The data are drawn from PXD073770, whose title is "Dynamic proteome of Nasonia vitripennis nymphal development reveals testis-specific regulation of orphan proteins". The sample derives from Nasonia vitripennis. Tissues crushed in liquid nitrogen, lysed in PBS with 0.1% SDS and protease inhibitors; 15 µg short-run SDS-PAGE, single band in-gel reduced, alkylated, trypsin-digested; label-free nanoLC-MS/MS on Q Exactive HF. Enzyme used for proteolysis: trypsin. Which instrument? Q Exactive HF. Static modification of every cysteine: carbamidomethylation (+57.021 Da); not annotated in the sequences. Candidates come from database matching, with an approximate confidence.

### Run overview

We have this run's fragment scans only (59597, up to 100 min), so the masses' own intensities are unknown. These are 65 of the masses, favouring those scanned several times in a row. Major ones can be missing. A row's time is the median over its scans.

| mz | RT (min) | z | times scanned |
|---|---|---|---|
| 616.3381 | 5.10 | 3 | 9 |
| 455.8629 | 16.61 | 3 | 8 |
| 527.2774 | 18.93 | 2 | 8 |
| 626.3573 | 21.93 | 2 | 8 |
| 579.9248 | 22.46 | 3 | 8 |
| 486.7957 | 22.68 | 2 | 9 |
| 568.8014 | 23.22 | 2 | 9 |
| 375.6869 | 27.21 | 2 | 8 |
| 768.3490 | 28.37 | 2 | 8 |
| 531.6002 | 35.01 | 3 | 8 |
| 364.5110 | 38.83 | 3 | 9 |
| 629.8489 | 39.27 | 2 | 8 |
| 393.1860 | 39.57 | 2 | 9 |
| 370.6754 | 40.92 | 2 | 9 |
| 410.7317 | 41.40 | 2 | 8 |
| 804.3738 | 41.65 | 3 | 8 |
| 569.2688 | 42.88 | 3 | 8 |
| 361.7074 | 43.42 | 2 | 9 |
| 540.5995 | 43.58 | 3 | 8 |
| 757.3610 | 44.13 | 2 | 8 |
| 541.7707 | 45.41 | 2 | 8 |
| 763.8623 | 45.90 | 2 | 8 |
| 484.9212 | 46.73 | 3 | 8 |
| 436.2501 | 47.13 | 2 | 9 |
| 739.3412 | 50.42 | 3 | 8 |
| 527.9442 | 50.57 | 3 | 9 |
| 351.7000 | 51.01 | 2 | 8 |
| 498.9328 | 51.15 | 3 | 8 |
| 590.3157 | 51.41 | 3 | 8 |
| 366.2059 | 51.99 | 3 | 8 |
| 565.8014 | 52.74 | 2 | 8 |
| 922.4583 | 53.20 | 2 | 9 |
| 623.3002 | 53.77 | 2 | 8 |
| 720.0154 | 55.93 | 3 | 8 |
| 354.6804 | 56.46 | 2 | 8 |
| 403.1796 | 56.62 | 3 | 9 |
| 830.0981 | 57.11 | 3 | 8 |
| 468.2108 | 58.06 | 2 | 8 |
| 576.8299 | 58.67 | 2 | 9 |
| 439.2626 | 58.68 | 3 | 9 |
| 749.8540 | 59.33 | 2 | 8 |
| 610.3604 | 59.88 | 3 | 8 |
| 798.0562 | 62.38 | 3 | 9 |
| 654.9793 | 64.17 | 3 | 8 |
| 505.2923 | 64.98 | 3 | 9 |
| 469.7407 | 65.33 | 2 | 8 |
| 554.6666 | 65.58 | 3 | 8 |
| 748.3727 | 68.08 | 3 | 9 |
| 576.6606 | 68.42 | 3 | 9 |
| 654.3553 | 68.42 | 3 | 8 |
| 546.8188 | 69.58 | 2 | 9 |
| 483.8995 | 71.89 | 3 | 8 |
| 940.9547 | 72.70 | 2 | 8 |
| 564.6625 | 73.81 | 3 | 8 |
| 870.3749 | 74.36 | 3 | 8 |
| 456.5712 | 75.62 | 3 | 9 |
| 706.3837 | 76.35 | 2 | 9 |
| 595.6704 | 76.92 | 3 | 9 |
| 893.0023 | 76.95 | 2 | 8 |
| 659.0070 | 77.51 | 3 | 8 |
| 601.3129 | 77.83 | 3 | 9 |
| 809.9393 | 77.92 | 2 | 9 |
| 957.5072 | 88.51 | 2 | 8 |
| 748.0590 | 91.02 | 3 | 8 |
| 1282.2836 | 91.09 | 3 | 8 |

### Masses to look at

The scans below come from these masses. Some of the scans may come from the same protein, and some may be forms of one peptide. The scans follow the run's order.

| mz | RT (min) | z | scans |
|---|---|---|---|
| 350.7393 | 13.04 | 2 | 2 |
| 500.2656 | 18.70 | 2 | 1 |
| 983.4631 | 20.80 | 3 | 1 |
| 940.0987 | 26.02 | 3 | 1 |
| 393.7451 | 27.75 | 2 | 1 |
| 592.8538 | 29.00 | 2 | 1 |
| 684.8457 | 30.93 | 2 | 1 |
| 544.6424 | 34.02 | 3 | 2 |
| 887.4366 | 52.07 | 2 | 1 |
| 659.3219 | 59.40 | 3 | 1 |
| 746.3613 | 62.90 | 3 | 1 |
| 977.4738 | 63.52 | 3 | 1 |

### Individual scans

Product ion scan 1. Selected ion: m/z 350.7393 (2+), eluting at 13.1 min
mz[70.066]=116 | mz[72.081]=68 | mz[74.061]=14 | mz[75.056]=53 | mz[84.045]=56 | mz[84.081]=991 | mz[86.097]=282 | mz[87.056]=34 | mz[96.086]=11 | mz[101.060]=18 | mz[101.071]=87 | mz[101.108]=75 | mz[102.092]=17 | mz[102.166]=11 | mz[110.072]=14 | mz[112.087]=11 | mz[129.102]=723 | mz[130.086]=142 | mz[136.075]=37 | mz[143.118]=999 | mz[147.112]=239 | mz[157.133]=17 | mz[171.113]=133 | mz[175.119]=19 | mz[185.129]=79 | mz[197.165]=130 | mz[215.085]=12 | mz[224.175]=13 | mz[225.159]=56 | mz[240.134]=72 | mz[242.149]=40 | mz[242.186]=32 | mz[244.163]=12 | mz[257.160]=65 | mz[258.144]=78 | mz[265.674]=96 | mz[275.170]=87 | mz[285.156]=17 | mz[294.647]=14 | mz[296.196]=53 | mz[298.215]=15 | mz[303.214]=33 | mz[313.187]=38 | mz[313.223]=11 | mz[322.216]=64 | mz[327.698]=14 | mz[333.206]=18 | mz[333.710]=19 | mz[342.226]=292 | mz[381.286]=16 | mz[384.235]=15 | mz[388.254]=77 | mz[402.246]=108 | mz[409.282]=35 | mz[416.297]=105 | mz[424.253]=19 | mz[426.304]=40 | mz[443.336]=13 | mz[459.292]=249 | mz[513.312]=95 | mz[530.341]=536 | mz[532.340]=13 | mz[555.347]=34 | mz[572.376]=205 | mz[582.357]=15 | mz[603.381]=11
Peak identities: 84.081 (imm(K-NH3)) | 86.097 (imm(L/I)) | 101.108 (a1) | 129.102 (y1-H2O) | 130.086 (y1-NH3) | 147.112 (y1) | 224.175 (b2-H2O) | 225.159 (b2-NH3) | 242.149 (internal AGL) | 242.186 (b2) | 296.196 (b3-NH3) | 313.187 (internal LAAG) | 313.223 (b3) | 342.226 (precursor-NH3 2+) | 388.254 (y4) | 424.253 (b5-NH3) | 459.292 (y5) | 555.347 (y6-NH3) | 572.376 (y6)
Candidates:
* KLAAGLK (0.80)
* KIAAGLK (0.10)
Source protein: Medium-chain acyl-CoA ligase ACSF2, mitochondrial (A0A7M7G6I5)

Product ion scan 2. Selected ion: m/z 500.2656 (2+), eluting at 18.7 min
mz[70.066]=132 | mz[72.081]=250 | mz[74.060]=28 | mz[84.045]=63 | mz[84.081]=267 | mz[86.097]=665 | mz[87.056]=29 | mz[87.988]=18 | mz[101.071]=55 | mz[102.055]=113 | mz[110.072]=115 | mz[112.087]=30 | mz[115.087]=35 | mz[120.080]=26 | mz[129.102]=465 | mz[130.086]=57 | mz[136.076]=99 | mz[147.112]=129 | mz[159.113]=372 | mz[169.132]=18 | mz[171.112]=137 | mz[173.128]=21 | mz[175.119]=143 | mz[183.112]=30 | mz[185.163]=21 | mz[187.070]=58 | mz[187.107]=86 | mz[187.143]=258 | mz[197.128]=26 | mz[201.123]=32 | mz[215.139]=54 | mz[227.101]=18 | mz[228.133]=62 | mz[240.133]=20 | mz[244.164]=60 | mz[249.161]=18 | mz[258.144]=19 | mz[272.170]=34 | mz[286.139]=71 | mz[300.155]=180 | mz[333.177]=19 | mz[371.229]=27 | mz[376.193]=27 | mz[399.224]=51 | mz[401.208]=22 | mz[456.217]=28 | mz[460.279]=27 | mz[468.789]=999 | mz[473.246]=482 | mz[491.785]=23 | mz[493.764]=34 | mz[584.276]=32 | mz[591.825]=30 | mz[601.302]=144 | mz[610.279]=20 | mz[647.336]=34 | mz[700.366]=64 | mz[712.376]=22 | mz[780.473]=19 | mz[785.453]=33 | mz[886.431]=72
Peak identities: 70.066 (imm(P)) | 72.081 (imm(V)) | 84.045 (imm(E-H2O)) | 86.097 (imm(L/I)) | 101.071 (imm(Q)) | 102.055 (imm(E)) | 112.087 (imm(R-NH3)) | 171.112 (b2) | 175.119 (y1) | 286.139 (internal GEV) | 300.155 (b3) | 371.229 (a4) | 376.193 (y4) | 399.224 (b4) | 456.217 (y5-NH3) | 473.246 (y5) | 584.276 (y6-NH3) | 601.302 (y6) | 700.366 (y7) | 886.431 (y9)
Candidates:
* IGEVQPGSGR (0.99)
Source protein: Beta-hexosaminidase bacterial type N-terminal domain-containing protein (A0A7M7ITR7)

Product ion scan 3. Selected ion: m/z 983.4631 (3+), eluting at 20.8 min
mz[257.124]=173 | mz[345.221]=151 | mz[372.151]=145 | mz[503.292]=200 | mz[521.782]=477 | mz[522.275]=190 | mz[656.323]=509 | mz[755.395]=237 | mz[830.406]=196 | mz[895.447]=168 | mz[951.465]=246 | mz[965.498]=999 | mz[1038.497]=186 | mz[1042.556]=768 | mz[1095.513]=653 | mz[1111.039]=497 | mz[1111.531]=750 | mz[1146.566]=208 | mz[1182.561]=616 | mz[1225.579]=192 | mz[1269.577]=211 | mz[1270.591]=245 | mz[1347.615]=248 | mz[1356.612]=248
Peak identities: 345.221 (y3) | 503.292 (y5) | 830.406 (b16-H2O 2+) | 951.465 (y10) | 1038.497 (y11) | 1095.513 (y12) | 1182.561 (y13) | 1269.577 (y14) | 1270.591 (y14 isotope) | 1356.612 (y15)
Candidates:
* KKQQSQSIENSGSSTSSSGSGGGNYGTLGR picked at isotope +2 (0.40)
* KKQQSQSIEN(deam)SGSSTSSSGSGGGNYGTLGR picked at isotope +1 (0.30)
* KKQQSQ(deam)SIENSGSSTSSSGSGGGNYGTLGR picked at isotope +1 (0.05)
* KKQQ(deam)SQSIENSGSSTSSSGSGGGNYGTLGR picked at isotope +1 (0.05)
Source protein: WH1 domain-containing protein (A0A7M7QT79), if the peptide is right

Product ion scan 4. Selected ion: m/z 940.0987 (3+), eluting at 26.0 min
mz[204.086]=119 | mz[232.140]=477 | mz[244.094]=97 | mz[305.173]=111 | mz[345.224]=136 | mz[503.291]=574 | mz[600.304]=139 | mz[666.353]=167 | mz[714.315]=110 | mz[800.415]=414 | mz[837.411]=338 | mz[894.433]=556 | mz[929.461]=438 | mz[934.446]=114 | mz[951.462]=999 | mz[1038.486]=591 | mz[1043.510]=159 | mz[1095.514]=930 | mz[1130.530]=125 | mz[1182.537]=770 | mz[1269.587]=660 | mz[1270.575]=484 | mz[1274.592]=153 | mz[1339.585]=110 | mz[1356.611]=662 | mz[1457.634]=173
Peak identities: 232.140 (y2) | 345.224 (y3) | 503.291 (y5) | 600.304 (b5) | 666.353 (y6) | 800.415 (b7) | 837.411 (y8) | 894.433 (y9) | 929.461 (b8) | 934.446 (y10-NH3) | 951.462 (y10) | 1038.486 (y11) | 1043.510 (b9) | 1095.514 (y12) | 1130.530 (b10) | 1182.537 (y13) | 1269.587 (y14) | 1274.592 (b12) | 1339.585 (y15-NH3) | 1356.611 (y15) | 1457.634 (y16)
Candidates:
* KQQSQSIENSGSSTSSSGSGGGNYGTLGR (0.99)
Source protein: WH1 domain-containing protein (A0A7M7QT79)

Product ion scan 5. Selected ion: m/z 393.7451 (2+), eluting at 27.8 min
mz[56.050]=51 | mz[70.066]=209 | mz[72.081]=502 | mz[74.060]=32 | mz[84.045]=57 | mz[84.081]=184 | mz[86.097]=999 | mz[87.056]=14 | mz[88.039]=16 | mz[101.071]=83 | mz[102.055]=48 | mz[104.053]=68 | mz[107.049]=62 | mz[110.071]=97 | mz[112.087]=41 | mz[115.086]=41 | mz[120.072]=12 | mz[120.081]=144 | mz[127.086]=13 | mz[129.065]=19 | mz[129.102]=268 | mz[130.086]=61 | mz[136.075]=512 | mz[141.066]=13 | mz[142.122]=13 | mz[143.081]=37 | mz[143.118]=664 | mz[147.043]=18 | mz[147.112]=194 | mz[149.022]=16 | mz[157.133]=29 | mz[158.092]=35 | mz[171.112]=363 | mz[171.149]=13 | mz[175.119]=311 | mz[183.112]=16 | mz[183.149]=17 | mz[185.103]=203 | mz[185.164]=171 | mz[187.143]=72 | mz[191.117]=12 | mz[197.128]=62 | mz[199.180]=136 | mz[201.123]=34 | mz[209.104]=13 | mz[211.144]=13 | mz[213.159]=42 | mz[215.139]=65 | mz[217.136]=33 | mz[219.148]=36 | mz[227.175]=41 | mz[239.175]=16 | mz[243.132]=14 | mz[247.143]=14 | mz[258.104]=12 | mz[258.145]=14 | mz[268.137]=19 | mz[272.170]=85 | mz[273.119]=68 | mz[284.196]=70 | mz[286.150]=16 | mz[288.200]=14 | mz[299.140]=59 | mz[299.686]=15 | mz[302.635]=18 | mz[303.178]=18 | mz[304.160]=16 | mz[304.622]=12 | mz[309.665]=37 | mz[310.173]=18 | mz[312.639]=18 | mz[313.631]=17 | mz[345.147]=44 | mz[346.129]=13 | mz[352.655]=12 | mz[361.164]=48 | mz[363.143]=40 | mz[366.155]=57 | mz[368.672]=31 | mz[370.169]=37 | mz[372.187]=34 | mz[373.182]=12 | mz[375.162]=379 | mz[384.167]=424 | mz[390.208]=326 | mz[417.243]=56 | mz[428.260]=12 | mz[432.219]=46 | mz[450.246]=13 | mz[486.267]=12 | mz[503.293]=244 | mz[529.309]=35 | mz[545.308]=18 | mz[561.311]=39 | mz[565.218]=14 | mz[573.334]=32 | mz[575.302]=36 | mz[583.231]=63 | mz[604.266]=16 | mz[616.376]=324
Peak identities: 72.081 (imm(V)) | 84.045 (imm(Q-NH3)) | 86.097 (imm(L/I)) | 101.071 (imm(Q)) | 112.087 (imm(R-NH3)) | 143.118 (a2) | 158.092 (y1-NH3) | 171.112 (b2) | 175.119 (y1) | 183.112 (internal LS-H2O) | 185.164 (internal VL-CO) | 199.180 (internal LL-CO) | 201.123 (internal LS) | 213.159 (internal VL) | 227.175 (internal LL) | 284.196 (b3) | 286.150 (y2-NH3) | 299.686 (y5-H2O 2+) | 303.178 (y2) | 373.182 (y3-NH3) | 390.208 (y3) | 486.267 (y4-NH3) | 503.293 (y4) | 616.376 (y5)
Candidates:
* AVLLSQR (0.75)
Source protein: Medium-chain acyl-CoA ligase ACSF2, mitochondrial (A0A7M7G6I5), if the peptide is right

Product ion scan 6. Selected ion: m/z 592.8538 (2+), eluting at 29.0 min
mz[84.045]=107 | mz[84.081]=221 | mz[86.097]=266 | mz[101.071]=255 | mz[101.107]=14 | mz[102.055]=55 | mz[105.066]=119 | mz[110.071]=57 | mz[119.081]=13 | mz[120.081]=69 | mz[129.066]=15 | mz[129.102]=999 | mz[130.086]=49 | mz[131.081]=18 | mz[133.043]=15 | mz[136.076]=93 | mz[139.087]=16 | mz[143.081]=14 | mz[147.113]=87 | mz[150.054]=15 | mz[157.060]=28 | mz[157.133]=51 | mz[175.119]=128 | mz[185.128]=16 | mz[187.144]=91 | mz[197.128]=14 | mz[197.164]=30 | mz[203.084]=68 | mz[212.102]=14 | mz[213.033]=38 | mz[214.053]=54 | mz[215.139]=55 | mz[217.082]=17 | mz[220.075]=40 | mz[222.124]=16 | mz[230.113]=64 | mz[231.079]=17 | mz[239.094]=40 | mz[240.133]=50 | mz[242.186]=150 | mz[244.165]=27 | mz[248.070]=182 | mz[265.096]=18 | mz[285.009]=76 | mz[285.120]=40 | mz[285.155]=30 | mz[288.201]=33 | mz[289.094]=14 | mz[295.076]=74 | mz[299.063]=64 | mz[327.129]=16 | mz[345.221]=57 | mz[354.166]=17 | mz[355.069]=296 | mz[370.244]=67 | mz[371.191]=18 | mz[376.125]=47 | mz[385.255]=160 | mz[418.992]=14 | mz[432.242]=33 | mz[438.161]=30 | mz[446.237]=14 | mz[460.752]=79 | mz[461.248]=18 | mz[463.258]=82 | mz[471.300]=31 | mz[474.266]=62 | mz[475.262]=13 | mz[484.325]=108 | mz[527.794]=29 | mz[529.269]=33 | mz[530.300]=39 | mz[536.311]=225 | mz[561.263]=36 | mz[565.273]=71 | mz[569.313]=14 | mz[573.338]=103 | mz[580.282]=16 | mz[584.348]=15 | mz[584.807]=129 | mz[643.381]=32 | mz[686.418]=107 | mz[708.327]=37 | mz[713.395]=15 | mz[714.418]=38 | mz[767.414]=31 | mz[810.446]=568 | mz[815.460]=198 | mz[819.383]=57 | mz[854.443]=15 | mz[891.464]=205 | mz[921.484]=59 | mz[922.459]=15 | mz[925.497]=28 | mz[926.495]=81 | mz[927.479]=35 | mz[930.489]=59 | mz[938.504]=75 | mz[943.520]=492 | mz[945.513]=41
Peak identities: 84.045 (imm(E-H2O)) | 84.081 (imm(K-NH3)) | 86.097 (imm(L/I)) | 101.071 (imm(Q)) | 101.107 (imm(K)) | 102.055 (imm(E)) | 175.119 (y1) | 242.186 (b2) | 345.221 (y3) | 370.244 (b3) | 371.191 (internal QEI) | 463.258 (y8-H2O 2+) | 474.266 (y4) | 527.794 (y9-NH3 2+) | 536.311 (y9 2+) | 573.338 (y5) | 686.418 (y6) | 815.460 (y7) | 926.495 (y8-NH3) | 943.520 (y8)
Candidates:
* IKQEIVEAVR (0.99)
Source protein: WH1 domain-containing protein (A0A7M7QT79)
Probably co-isolated: SCQPNDVPLR, charge 2, m/z 593.29; its peaks: 248.070 (b2) | 288.201 (y2) | 376.125 (b3) | 385.255 (y3) | 484.325 (y4) | 713.395 (y6) | 810.446 (y7) | 938.504 (y8)

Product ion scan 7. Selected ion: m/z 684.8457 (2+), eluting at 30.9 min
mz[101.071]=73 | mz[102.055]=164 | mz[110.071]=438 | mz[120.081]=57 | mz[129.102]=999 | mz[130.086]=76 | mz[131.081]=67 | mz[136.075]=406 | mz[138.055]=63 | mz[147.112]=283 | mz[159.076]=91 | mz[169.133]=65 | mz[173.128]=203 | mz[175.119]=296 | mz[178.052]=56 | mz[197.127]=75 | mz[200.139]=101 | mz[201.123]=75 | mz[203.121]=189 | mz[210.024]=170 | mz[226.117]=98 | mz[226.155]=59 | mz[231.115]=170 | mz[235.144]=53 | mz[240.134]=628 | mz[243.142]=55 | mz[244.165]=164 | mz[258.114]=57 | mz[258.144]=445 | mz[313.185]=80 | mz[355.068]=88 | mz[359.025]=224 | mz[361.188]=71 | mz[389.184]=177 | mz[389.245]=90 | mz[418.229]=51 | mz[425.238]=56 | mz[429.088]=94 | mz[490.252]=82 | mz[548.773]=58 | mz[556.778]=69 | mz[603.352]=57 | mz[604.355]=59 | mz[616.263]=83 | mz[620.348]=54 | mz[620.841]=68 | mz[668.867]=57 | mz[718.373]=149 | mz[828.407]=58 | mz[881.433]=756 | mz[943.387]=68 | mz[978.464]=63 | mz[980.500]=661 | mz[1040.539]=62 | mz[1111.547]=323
Peak identities: 129.102 (y1-H2O) | 130.086 (y1-NH3) | 131.081 (a2) | 136.075 (imm(Y)) | 147.112 (y1) | 159.076 (b2) | 203.121 (internal VM-CO) | 231.115 (internal VM) | 240.134 (b3-H2O) | 243.142 (internal NK) | 258.144 (b3) | 361.188 (a4) | 389.184 (b4) | 389.245 (y3) | 718.373 (y6) | 881.433 (y7) | 980.500 (y8) | 1111.547 (y9)
Candidates:
* ASVMVYDDVNKK (0.99)
Source protein: WH1 domain-containing protein (A0A7M7QT79)

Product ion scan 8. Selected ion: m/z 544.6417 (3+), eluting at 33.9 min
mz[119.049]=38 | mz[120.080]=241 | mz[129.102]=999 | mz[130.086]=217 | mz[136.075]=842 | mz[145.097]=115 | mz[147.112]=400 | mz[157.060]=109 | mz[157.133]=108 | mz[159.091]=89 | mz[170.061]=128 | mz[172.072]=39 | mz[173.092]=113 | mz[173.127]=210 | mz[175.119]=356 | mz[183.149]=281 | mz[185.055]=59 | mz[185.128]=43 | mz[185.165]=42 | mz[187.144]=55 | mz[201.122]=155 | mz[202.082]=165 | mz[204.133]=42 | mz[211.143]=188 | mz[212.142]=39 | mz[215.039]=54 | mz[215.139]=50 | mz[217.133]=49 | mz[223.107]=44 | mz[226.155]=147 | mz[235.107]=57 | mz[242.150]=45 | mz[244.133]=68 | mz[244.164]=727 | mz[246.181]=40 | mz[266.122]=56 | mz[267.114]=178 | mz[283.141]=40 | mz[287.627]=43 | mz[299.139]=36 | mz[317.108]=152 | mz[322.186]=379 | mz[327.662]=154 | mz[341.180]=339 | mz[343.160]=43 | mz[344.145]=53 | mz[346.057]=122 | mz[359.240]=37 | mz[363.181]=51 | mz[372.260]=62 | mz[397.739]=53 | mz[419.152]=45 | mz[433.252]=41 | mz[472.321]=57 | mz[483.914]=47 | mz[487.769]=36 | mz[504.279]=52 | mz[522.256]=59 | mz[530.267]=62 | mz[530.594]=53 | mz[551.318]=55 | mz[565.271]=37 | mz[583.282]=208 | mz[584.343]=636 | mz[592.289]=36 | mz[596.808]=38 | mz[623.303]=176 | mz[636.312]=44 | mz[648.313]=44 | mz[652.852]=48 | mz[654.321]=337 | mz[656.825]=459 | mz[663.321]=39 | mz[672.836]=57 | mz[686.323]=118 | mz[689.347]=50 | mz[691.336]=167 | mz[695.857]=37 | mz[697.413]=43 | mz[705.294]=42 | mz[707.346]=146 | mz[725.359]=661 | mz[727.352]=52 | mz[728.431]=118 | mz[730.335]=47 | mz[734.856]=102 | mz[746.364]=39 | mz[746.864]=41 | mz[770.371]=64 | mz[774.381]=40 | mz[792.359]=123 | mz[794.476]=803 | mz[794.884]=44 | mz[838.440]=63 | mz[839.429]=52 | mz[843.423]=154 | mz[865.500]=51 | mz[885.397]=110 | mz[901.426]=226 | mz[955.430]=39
Peak identities: 129.102 (y1-H2O) | 130.086 (y1-NH3) | 147.112 (y1) | 226.155 (y2-H2O) | 244.164 (y2) | 283.141 (b6-H2O 2+) | 327.662 (b7 2+) | 341.180 (internal PDK) | 363.181 (b8 2+) | 372.260 (y3) | 397.739 (y7 2+) | 551.318 (internal PLPDK) | 565.271 (b6-H2O) | 583.282 (b6) | 584.343 (y5) | 636.312 (b7-H2O) | 654.321 (b7) | 697.413 (y6) | 707.346 (b8-H2O) | 725.359 (b8) | 794.476 (y7) | 838.440 (b9)
Candidates:
* HSVSTAAALPLPDKPK (0.99)
Source protein: Medium-chain acyl-CoA ligase ACSF2, mitochondrial (A0A7M7G6I5)

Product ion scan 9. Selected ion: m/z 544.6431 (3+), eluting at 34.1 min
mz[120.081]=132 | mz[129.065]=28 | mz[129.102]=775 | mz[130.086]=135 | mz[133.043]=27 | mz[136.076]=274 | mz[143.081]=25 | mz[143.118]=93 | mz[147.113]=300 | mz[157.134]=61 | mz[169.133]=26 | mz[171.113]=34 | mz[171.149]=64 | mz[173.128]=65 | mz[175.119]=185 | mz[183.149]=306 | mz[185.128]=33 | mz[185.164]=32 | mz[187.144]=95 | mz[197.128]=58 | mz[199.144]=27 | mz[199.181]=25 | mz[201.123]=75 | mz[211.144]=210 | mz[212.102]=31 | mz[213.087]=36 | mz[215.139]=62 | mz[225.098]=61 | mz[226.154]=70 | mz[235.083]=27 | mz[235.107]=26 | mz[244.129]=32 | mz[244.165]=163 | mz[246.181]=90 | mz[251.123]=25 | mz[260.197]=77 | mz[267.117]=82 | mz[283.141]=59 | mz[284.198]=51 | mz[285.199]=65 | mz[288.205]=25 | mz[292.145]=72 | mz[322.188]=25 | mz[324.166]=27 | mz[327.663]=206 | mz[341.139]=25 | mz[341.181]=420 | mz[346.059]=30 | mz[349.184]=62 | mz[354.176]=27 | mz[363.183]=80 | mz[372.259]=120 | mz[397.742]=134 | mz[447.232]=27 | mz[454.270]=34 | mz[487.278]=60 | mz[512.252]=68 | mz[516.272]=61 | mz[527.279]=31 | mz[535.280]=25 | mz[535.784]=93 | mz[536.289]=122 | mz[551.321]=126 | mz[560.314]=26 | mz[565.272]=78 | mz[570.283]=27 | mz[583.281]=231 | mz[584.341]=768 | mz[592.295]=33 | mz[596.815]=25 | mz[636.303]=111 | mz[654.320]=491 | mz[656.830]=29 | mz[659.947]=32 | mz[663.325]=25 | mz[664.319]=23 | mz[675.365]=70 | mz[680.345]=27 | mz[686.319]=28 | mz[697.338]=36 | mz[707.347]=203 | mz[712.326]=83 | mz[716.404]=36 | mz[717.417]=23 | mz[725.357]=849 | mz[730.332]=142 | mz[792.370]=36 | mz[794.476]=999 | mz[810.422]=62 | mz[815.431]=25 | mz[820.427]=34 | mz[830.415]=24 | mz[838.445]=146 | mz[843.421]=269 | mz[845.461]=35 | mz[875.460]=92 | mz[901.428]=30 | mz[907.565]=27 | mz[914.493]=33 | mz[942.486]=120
Same precursor as scan 8 and at about the same time. Shared peaks include scan 8's b8 2+, b9, y1, y2, y3, y5, y7 and y7 2+.
Peak identities: 129.102 (y1-H2O) | 130.086 (y1-NH3) | 143.081 (internal AA) | 147.113 (y1) | 157.134 (internal AL-CO) | 183.149 (internal LP-CO) | 185.128 (internal AL) | 211.144 (internal LP) | 213.087 (internal PD) | 225.098 (b2) | 226.154 (y2-H2O) | 244.129 (internal DK) | 244.165 (y2) | 283.141 (b6-H2O 2+) | 292.145 (b6 2+) | 324.166 (b3) | 327.663 (b7 2+) | 341.181 (internal PDK) | 354.176 (b8-H2O 2+) | 363.183 (b8 2+) | 372.259 (y3) | 397.742 (y7 2+) | 551.321 (internal PLPDK) | 565.272 (b6-H2O) | 583.281 (b6) | 584.341 (y5) | 654.320 (b7) | 707.347 (b8-H2O) | 725.357 (b8) | 794.476 (y7) | 820.427 (b9-H2O) | 838.445 (b9) | 907.565 (y8)
Candidates:
* HSVSTAAALPLPDKPK (0.99)
Source protein: Medium-chain acyl-CoA ligase ACSF2, mitochondrial (A0A7M7G6I5)

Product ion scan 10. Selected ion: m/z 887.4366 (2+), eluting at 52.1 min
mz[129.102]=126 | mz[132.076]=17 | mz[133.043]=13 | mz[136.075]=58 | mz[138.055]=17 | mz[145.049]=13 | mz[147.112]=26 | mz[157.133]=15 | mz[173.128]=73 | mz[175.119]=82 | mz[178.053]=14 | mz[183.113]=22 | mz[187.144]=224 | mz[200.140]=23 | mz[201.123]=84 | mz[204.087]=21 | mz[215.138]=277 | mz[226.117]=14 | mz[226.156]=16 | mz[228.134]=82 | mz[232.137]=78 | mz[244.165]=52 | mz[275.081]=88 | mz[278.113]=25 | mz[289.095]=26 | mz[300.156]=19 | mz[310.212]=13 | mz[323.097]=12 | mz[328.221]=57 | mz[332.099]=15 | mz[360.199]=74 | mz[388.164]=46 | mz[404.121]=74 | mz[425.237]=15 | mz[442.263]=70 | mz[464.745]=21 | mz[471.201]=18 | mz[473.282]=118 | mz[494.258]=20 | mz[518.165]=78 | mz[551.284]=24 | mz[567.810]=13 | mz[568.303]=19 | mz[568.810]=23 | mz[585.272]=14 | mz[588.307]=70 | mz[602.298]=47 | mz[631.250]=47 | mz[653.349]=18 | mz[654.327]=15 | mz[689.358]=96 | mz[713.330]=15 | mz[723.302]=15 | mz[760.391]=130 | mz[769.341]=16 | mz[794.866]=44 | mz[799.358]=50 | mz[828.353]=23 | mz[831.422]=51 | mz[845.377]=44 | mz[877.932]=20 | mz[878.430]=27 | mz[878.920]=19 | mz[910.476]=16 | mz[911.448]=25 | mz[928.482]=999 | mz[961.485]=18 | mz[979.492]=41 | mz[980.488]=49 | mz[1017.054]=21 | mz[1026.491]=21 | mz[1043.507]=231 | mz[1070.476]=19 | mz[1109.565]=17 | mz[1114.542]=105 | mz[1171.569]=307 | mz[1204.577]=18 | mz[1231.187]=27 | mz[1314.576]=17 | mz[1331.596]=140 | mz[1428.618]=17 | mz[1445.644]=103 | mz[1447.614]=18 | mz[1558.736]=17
Peak identities: 133.043 (imm(C(cam))) | 175.119 (y1) | 187.144 (a2) | 200.140 (internal LN-CO) | 215.138 (b2) | 228.134 (internal LN) | 232.137 (y2) | 275.081 (internal NC) | 289.095 (internal CGA) | 310.212 (b3-H2O) | 328.221 (b3) | 332.099 (internal NCG) | 360.199 (y3) | 388.164 (internal LNC) | 404.121 (internal CGAD) | 425.237 (b4-NH3) | 442.263 (b4) | 464.745 (y9 2+) | 473.282 (y4) | 585.272 (b5-NH3) | 588.307 (y5) | 602.298 (b5) | 689.358 (y6) | 713.330 (b7-NH3) | 760.391 (y7) | 828.353 (b8-NH3) | 831.422 (y8) | 845.377 (b8) | 877.932 (precursor-H2O 2+) | 878.430 (precursor-NH3 2+) | 910.476 (y9-H2O) | 911.448 (y9-NH3) | 928.482 (y9) | 1026.491 (y10-NH3) | 1043.507 (y10) | 1114.542 (y11) | 1171.569 (y12) | 1314.576 (y13-NH3) | 1331.596 (y13) | 1428.618 (y14-NH3) | 1445.644 (y14) | 1558.736 (y15)
Candidates:
* TLLNCGADPAATDIQGR picked at isotope +1 (0.99)
Source protein: Beta-hexosaminidase bacterial type N-terminal domain-containing protein (A0A7M7ITR7)

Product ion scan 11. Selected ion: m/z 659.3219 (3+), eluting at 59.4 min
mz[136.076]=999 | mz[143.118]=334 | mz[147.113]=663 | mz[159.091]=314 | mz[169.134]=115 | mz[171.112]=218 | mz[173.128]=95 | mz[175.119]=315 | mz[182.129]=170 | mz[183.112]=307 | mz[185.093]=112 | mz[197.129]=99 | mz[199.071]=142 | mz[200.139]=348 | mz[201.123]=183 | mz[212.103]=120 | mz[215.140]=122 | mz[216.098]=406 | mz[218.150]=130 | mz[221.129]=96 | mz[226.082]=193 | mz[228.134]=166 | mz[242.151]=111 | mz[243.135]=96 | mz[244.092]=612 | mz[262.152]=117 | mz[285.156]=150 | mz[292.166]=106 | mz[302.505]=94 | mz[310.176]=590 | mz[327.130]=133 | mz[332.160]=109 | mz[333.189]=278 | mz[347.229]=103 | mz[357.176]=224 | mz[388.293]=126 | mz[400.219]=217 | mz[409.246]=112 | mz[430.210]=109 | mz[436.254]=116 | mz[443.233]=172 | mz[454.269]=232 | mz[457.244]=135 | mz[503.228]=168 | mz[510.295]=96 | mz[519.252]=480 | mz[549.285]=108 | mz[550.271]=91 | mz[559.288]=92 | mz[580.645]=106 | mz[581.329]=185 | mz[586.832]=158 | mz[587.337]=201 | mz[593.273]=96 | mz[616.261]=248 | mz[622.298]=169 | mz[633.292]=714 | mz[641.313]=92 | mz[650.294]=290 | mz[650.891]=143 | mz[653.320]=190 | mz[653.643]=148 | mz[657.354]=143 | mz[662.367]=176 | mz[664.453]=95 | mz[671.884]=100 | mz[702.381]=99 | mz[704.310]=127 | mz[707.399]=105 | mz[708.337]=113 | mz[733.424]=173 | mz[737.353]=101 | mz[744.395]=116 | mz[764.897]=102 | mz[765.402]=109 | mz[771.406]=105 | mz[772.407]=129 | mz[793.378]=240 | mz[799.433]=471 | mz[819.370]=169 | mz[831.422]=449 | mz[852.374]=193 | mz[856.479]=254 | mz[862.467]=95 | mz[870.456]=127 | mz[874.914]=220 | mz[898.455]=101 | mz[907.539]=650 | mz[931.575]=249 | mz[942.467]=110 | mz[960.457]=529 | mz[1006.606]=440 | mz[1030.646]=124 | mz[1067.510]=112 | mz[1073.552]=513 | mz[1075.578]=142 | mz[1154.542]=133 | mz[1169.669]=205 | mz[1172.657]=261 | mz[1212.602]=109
Peak identities: 136.076 (imm(Y)) | 147.113 (y1) | 183.112 (y3 2+) | 200.139 (a2) | 201.123 (y2-NH3) | 218.150 (y2) | 228.134 (b2) | 285.156 (internal GLN) | 430.210 (b4-H2O) | 436.254 (y4) | 653.320 (precursor-H2O 3+) | 653.643 (precursor-NH3 3+) | 708.337 (y13 2+) | 737.353 (y7) | 793.378 (y15 2+) | 852.374 (y8) | 874.914 (y16 2+) | 1067.510 (y10) | 1154.542 (y11)
Candidates:
* QVYGLNFSSKDDADAFAK (0.90)
Source protein: WH1 domain-containing protein (A0A7M7QT79)
Probably co-isolated: ALRLPLQDVYK, charge 2, m/z 658.39; its peaks: 310.176 (y2) | 409.246 (y3) | 664.453 (b6) | 862.467 (y7) | 907.539 (b8) | 1006.606 (b9) | 1169.669 (b10)

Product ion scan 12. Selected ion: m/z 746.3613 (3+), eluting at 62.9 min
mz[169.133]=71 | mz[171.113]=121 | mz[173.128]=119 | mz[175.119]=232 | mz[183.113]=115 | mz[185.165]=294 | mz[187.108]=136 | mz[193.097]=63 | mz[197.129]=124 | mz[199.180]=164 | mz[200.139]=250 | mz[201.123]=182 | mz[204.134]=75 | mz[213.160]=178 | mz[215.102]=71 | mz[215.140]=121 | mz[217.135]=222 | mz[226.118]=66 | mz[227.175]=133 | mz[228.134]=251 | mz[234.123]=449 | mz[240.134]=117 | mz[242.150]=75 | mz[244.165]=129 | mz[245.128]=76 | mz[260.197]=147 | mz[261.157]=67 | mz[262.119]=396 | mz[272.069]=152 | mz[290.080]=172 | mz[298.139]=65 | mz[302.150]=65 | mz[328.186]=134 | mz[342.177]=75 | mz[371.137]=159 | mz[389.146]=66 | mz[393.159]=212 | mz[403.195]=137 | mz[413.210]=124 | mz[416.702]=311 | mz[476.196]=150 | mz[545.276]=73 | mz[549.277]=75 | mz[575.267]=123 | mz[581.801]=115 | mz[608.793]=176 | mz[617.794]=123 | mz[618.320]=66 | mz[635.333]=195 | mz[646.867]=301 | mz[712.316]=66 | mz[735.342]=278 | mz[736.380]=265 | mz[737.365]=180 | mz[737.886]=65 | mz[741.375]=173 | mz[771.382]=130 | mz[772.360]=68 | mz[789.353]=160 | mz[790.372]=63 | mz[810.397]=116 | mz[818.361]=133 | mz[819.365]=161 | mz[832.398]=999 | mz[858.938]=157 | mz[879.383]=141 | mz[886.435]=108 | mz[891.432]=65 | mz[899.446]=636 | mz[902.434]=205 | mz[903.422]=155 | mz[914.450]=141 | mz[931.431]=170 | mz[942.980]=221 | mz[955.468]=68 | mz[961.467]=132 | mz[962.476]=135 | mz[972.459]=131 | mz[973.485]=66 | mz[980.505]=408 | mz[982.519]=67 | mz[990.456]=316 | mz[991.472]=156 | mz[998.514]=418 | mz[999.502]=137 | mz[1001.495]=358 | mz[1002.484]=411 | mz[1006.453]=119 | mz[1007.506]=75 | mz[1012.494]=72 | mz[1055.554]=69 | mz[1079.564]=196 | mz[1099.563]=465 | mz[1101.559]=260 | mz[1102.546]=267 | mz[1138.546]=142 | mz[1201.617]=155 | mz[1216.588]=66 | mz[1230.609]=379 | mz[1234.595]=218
Peak identities: 175.119 (y1) | 185.165 (a2) | 213.160 (b2) | 302.150 (internal PFG) | 328.186 (b3) | 403.195 (internal PFGT) | 416.702 (y7 2+) | 549.277 (y4) | 608.793 (y11-H2O 2+) | 617.794 (y11 2+) | 735.342 (y6) | 771.382 (b7) | 832.398 (y7) | 891.432 (b17-H2O 2+) | 902.434 (b8) | 972.459 (y9-H2O) | 990.456 (y9) | 1001.495 (b9) | 1216.588 (y11-H2O) | 1234.595 (y11)
Candidates:
* VIDEKGEMVPFGTPGELCTR picked at isotope +2 (0.99)
Source protein: Medium-chain acyl-CoA ligase ACSF2, mitochondrial (A0A7M7G6I5)

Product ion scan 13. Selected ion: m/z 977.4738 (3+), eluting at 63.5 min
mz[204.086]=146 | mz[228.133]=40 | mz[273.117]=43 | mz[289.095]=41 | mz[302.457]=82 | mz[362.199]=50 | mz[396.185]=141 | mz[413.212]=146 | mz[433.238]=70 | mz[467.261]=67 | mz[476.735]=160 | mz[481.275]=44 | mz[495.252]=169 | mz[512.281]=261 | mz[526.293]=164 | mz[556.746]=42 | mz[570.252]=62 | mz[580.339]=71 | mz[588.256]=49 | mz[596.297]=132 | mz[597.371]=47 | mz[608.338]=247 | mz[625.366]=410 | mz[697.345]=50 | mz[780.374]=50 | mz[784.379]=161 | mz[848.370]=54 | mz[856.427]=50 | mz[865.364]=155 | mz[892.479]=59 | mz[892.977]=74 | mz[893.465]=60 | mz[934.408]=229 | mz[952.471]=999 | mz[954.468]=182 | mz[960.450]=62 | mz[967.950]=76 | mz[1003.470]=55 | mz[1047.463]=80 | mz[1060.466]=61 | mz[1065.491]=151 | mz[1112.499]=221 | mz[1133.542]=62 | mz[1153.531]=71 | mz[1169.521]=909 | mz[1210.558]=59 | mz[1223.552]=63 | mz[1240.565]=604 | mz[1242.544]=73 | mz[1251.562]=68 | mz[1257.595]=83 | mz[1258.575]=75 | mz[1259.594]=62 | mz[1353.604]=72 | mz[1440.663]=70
Peak identities: 228.133 (b3) | 289.095 (internal AGC) | 362.199 (y3) | 396.185 (b5-NH3) | 413.212 (b5) | 433.238 (y4) | 476.735 (y9 2+) | 495.252 (b6-NH3) | 512.281 (b6) | 556.746 (y10 2+) | 596.297 (y5) | 597.371 (a7) | 608.338 (b7-NH3) | 625.366 (b7) | 697.345 (y6) | 784.379 (y7) | 952.471 (y9) | 1112.499 (y10) | 1169.521 (y11) | 1223.552 (y12-NH3) | 1240.565 (y12) | 1440.663 (y14)
Candidates:
* VAGANVLPSSGTASYNSLAGCPASTYANTK picked at isotope +1 (0.85)
Source protein: Beta-hexosaminidase bacterial type N-terminal domain-containing protein (A0A7M7ITR7)

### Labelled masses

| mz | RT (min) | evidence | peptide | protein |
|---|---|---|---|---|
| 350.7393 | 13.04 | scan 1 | KLAAGLK (I or L uncertain) | Medium-chain acyl-CoA ligase ACSF2, mitochondrial (A0A7M7G6I5) |
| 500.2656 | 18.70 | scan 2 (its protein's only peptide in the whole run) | IGEVQPGSGR | Beta-hexosaminidase bacterial type N-terminal domain-containing protein (A0A7M7ITR7) (rests on one peptide) |
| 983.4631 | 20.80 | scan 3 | KKQQSQSIENSGSSTSSSGSGGGNYGTLGR picked at isotope +2 (only a guess) | WH1 domain-containing protein (A0A7M7QT79), if the peptide is right |
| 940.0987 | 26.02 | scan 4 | KQQSQSIENSGSSTSSSGSGGGNYGTLGR | WH1 domain-containing protein (A0A7M7QT79) |
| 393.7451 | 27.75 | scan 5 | AVLLSQR (uncertain) | Medium-chain acyl-CoA ligase ACSF2, mitochondrial (A0A7M7G6I5), if the peptide is right |
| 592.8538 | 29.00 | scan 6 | IKQEIVEAVR | WH1 domain-containing protein (A0A7M7QT79) |
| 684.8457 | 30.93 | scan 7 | ASVMVYDDVNKK | WH1 domain-containing protein (A0A7M7QT79) |
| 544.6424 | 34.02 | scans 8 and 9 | HSVSTAAALPLPDKPK | Medium-chain acyl-CoA ligase ACSF2, mitochondrial (A0A7M7G6I5) |
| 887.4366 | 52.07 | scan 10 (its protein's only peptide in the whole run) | TLLNCGADPAATDIQGR picked at isotope +1 | Beta-hexosaminidase bacterial type N-terminal domain-containing protein (A0A7M7ITR7) (rests on one peptide) |
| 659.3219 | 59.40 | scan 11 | QVYGLNFSSKDDADAFAK | WH1 domain-containing protein (A0A7M7QT79) |
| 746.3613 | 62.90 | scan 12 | VIDEKGEMVPFGTPGELCTR picked at isotope +2 | Medium-chain acyl-CoA ligase ACSF2, mitochondrial (A0A7M7G6I5) |
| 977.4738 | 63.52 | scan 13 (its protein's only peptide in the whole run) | VAGANVLPSSGTASYNSLAGCPASTYANTK picked at isotope +1 | Beta-hexosaminidase bacterial type N-terminal domain-containing protein (A0A7M7ITR7) (rests on one peptide) |

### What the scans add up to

- Scans 1, 8, 9 and 12: 3 peptides of Medium-chain acyl-CoA ligase ACSF2, mitochondrial (A0A7M7G6I5). These scans cover residues 32-47, 101-107 and 416-435 of its 592 residues. Scan 5 may belong here too.
- Scans 2, 10 and 13: 3 peptides of Beta-hexosaminidase bacterial type N-terminal domain-containing protein (A0A7M7ITR7). These scans cover residues 113-129, 407-416 and 697-726 of its 992 residues.
- Scans 4, 6, 7 and 11: 4 peptides of WH1 domain-containing protein (A0A7M7QT79). These scans cover residues 79-90, 153-170, 552-580 and 705-714 of its 720 residues. Scan 3 may belong here too.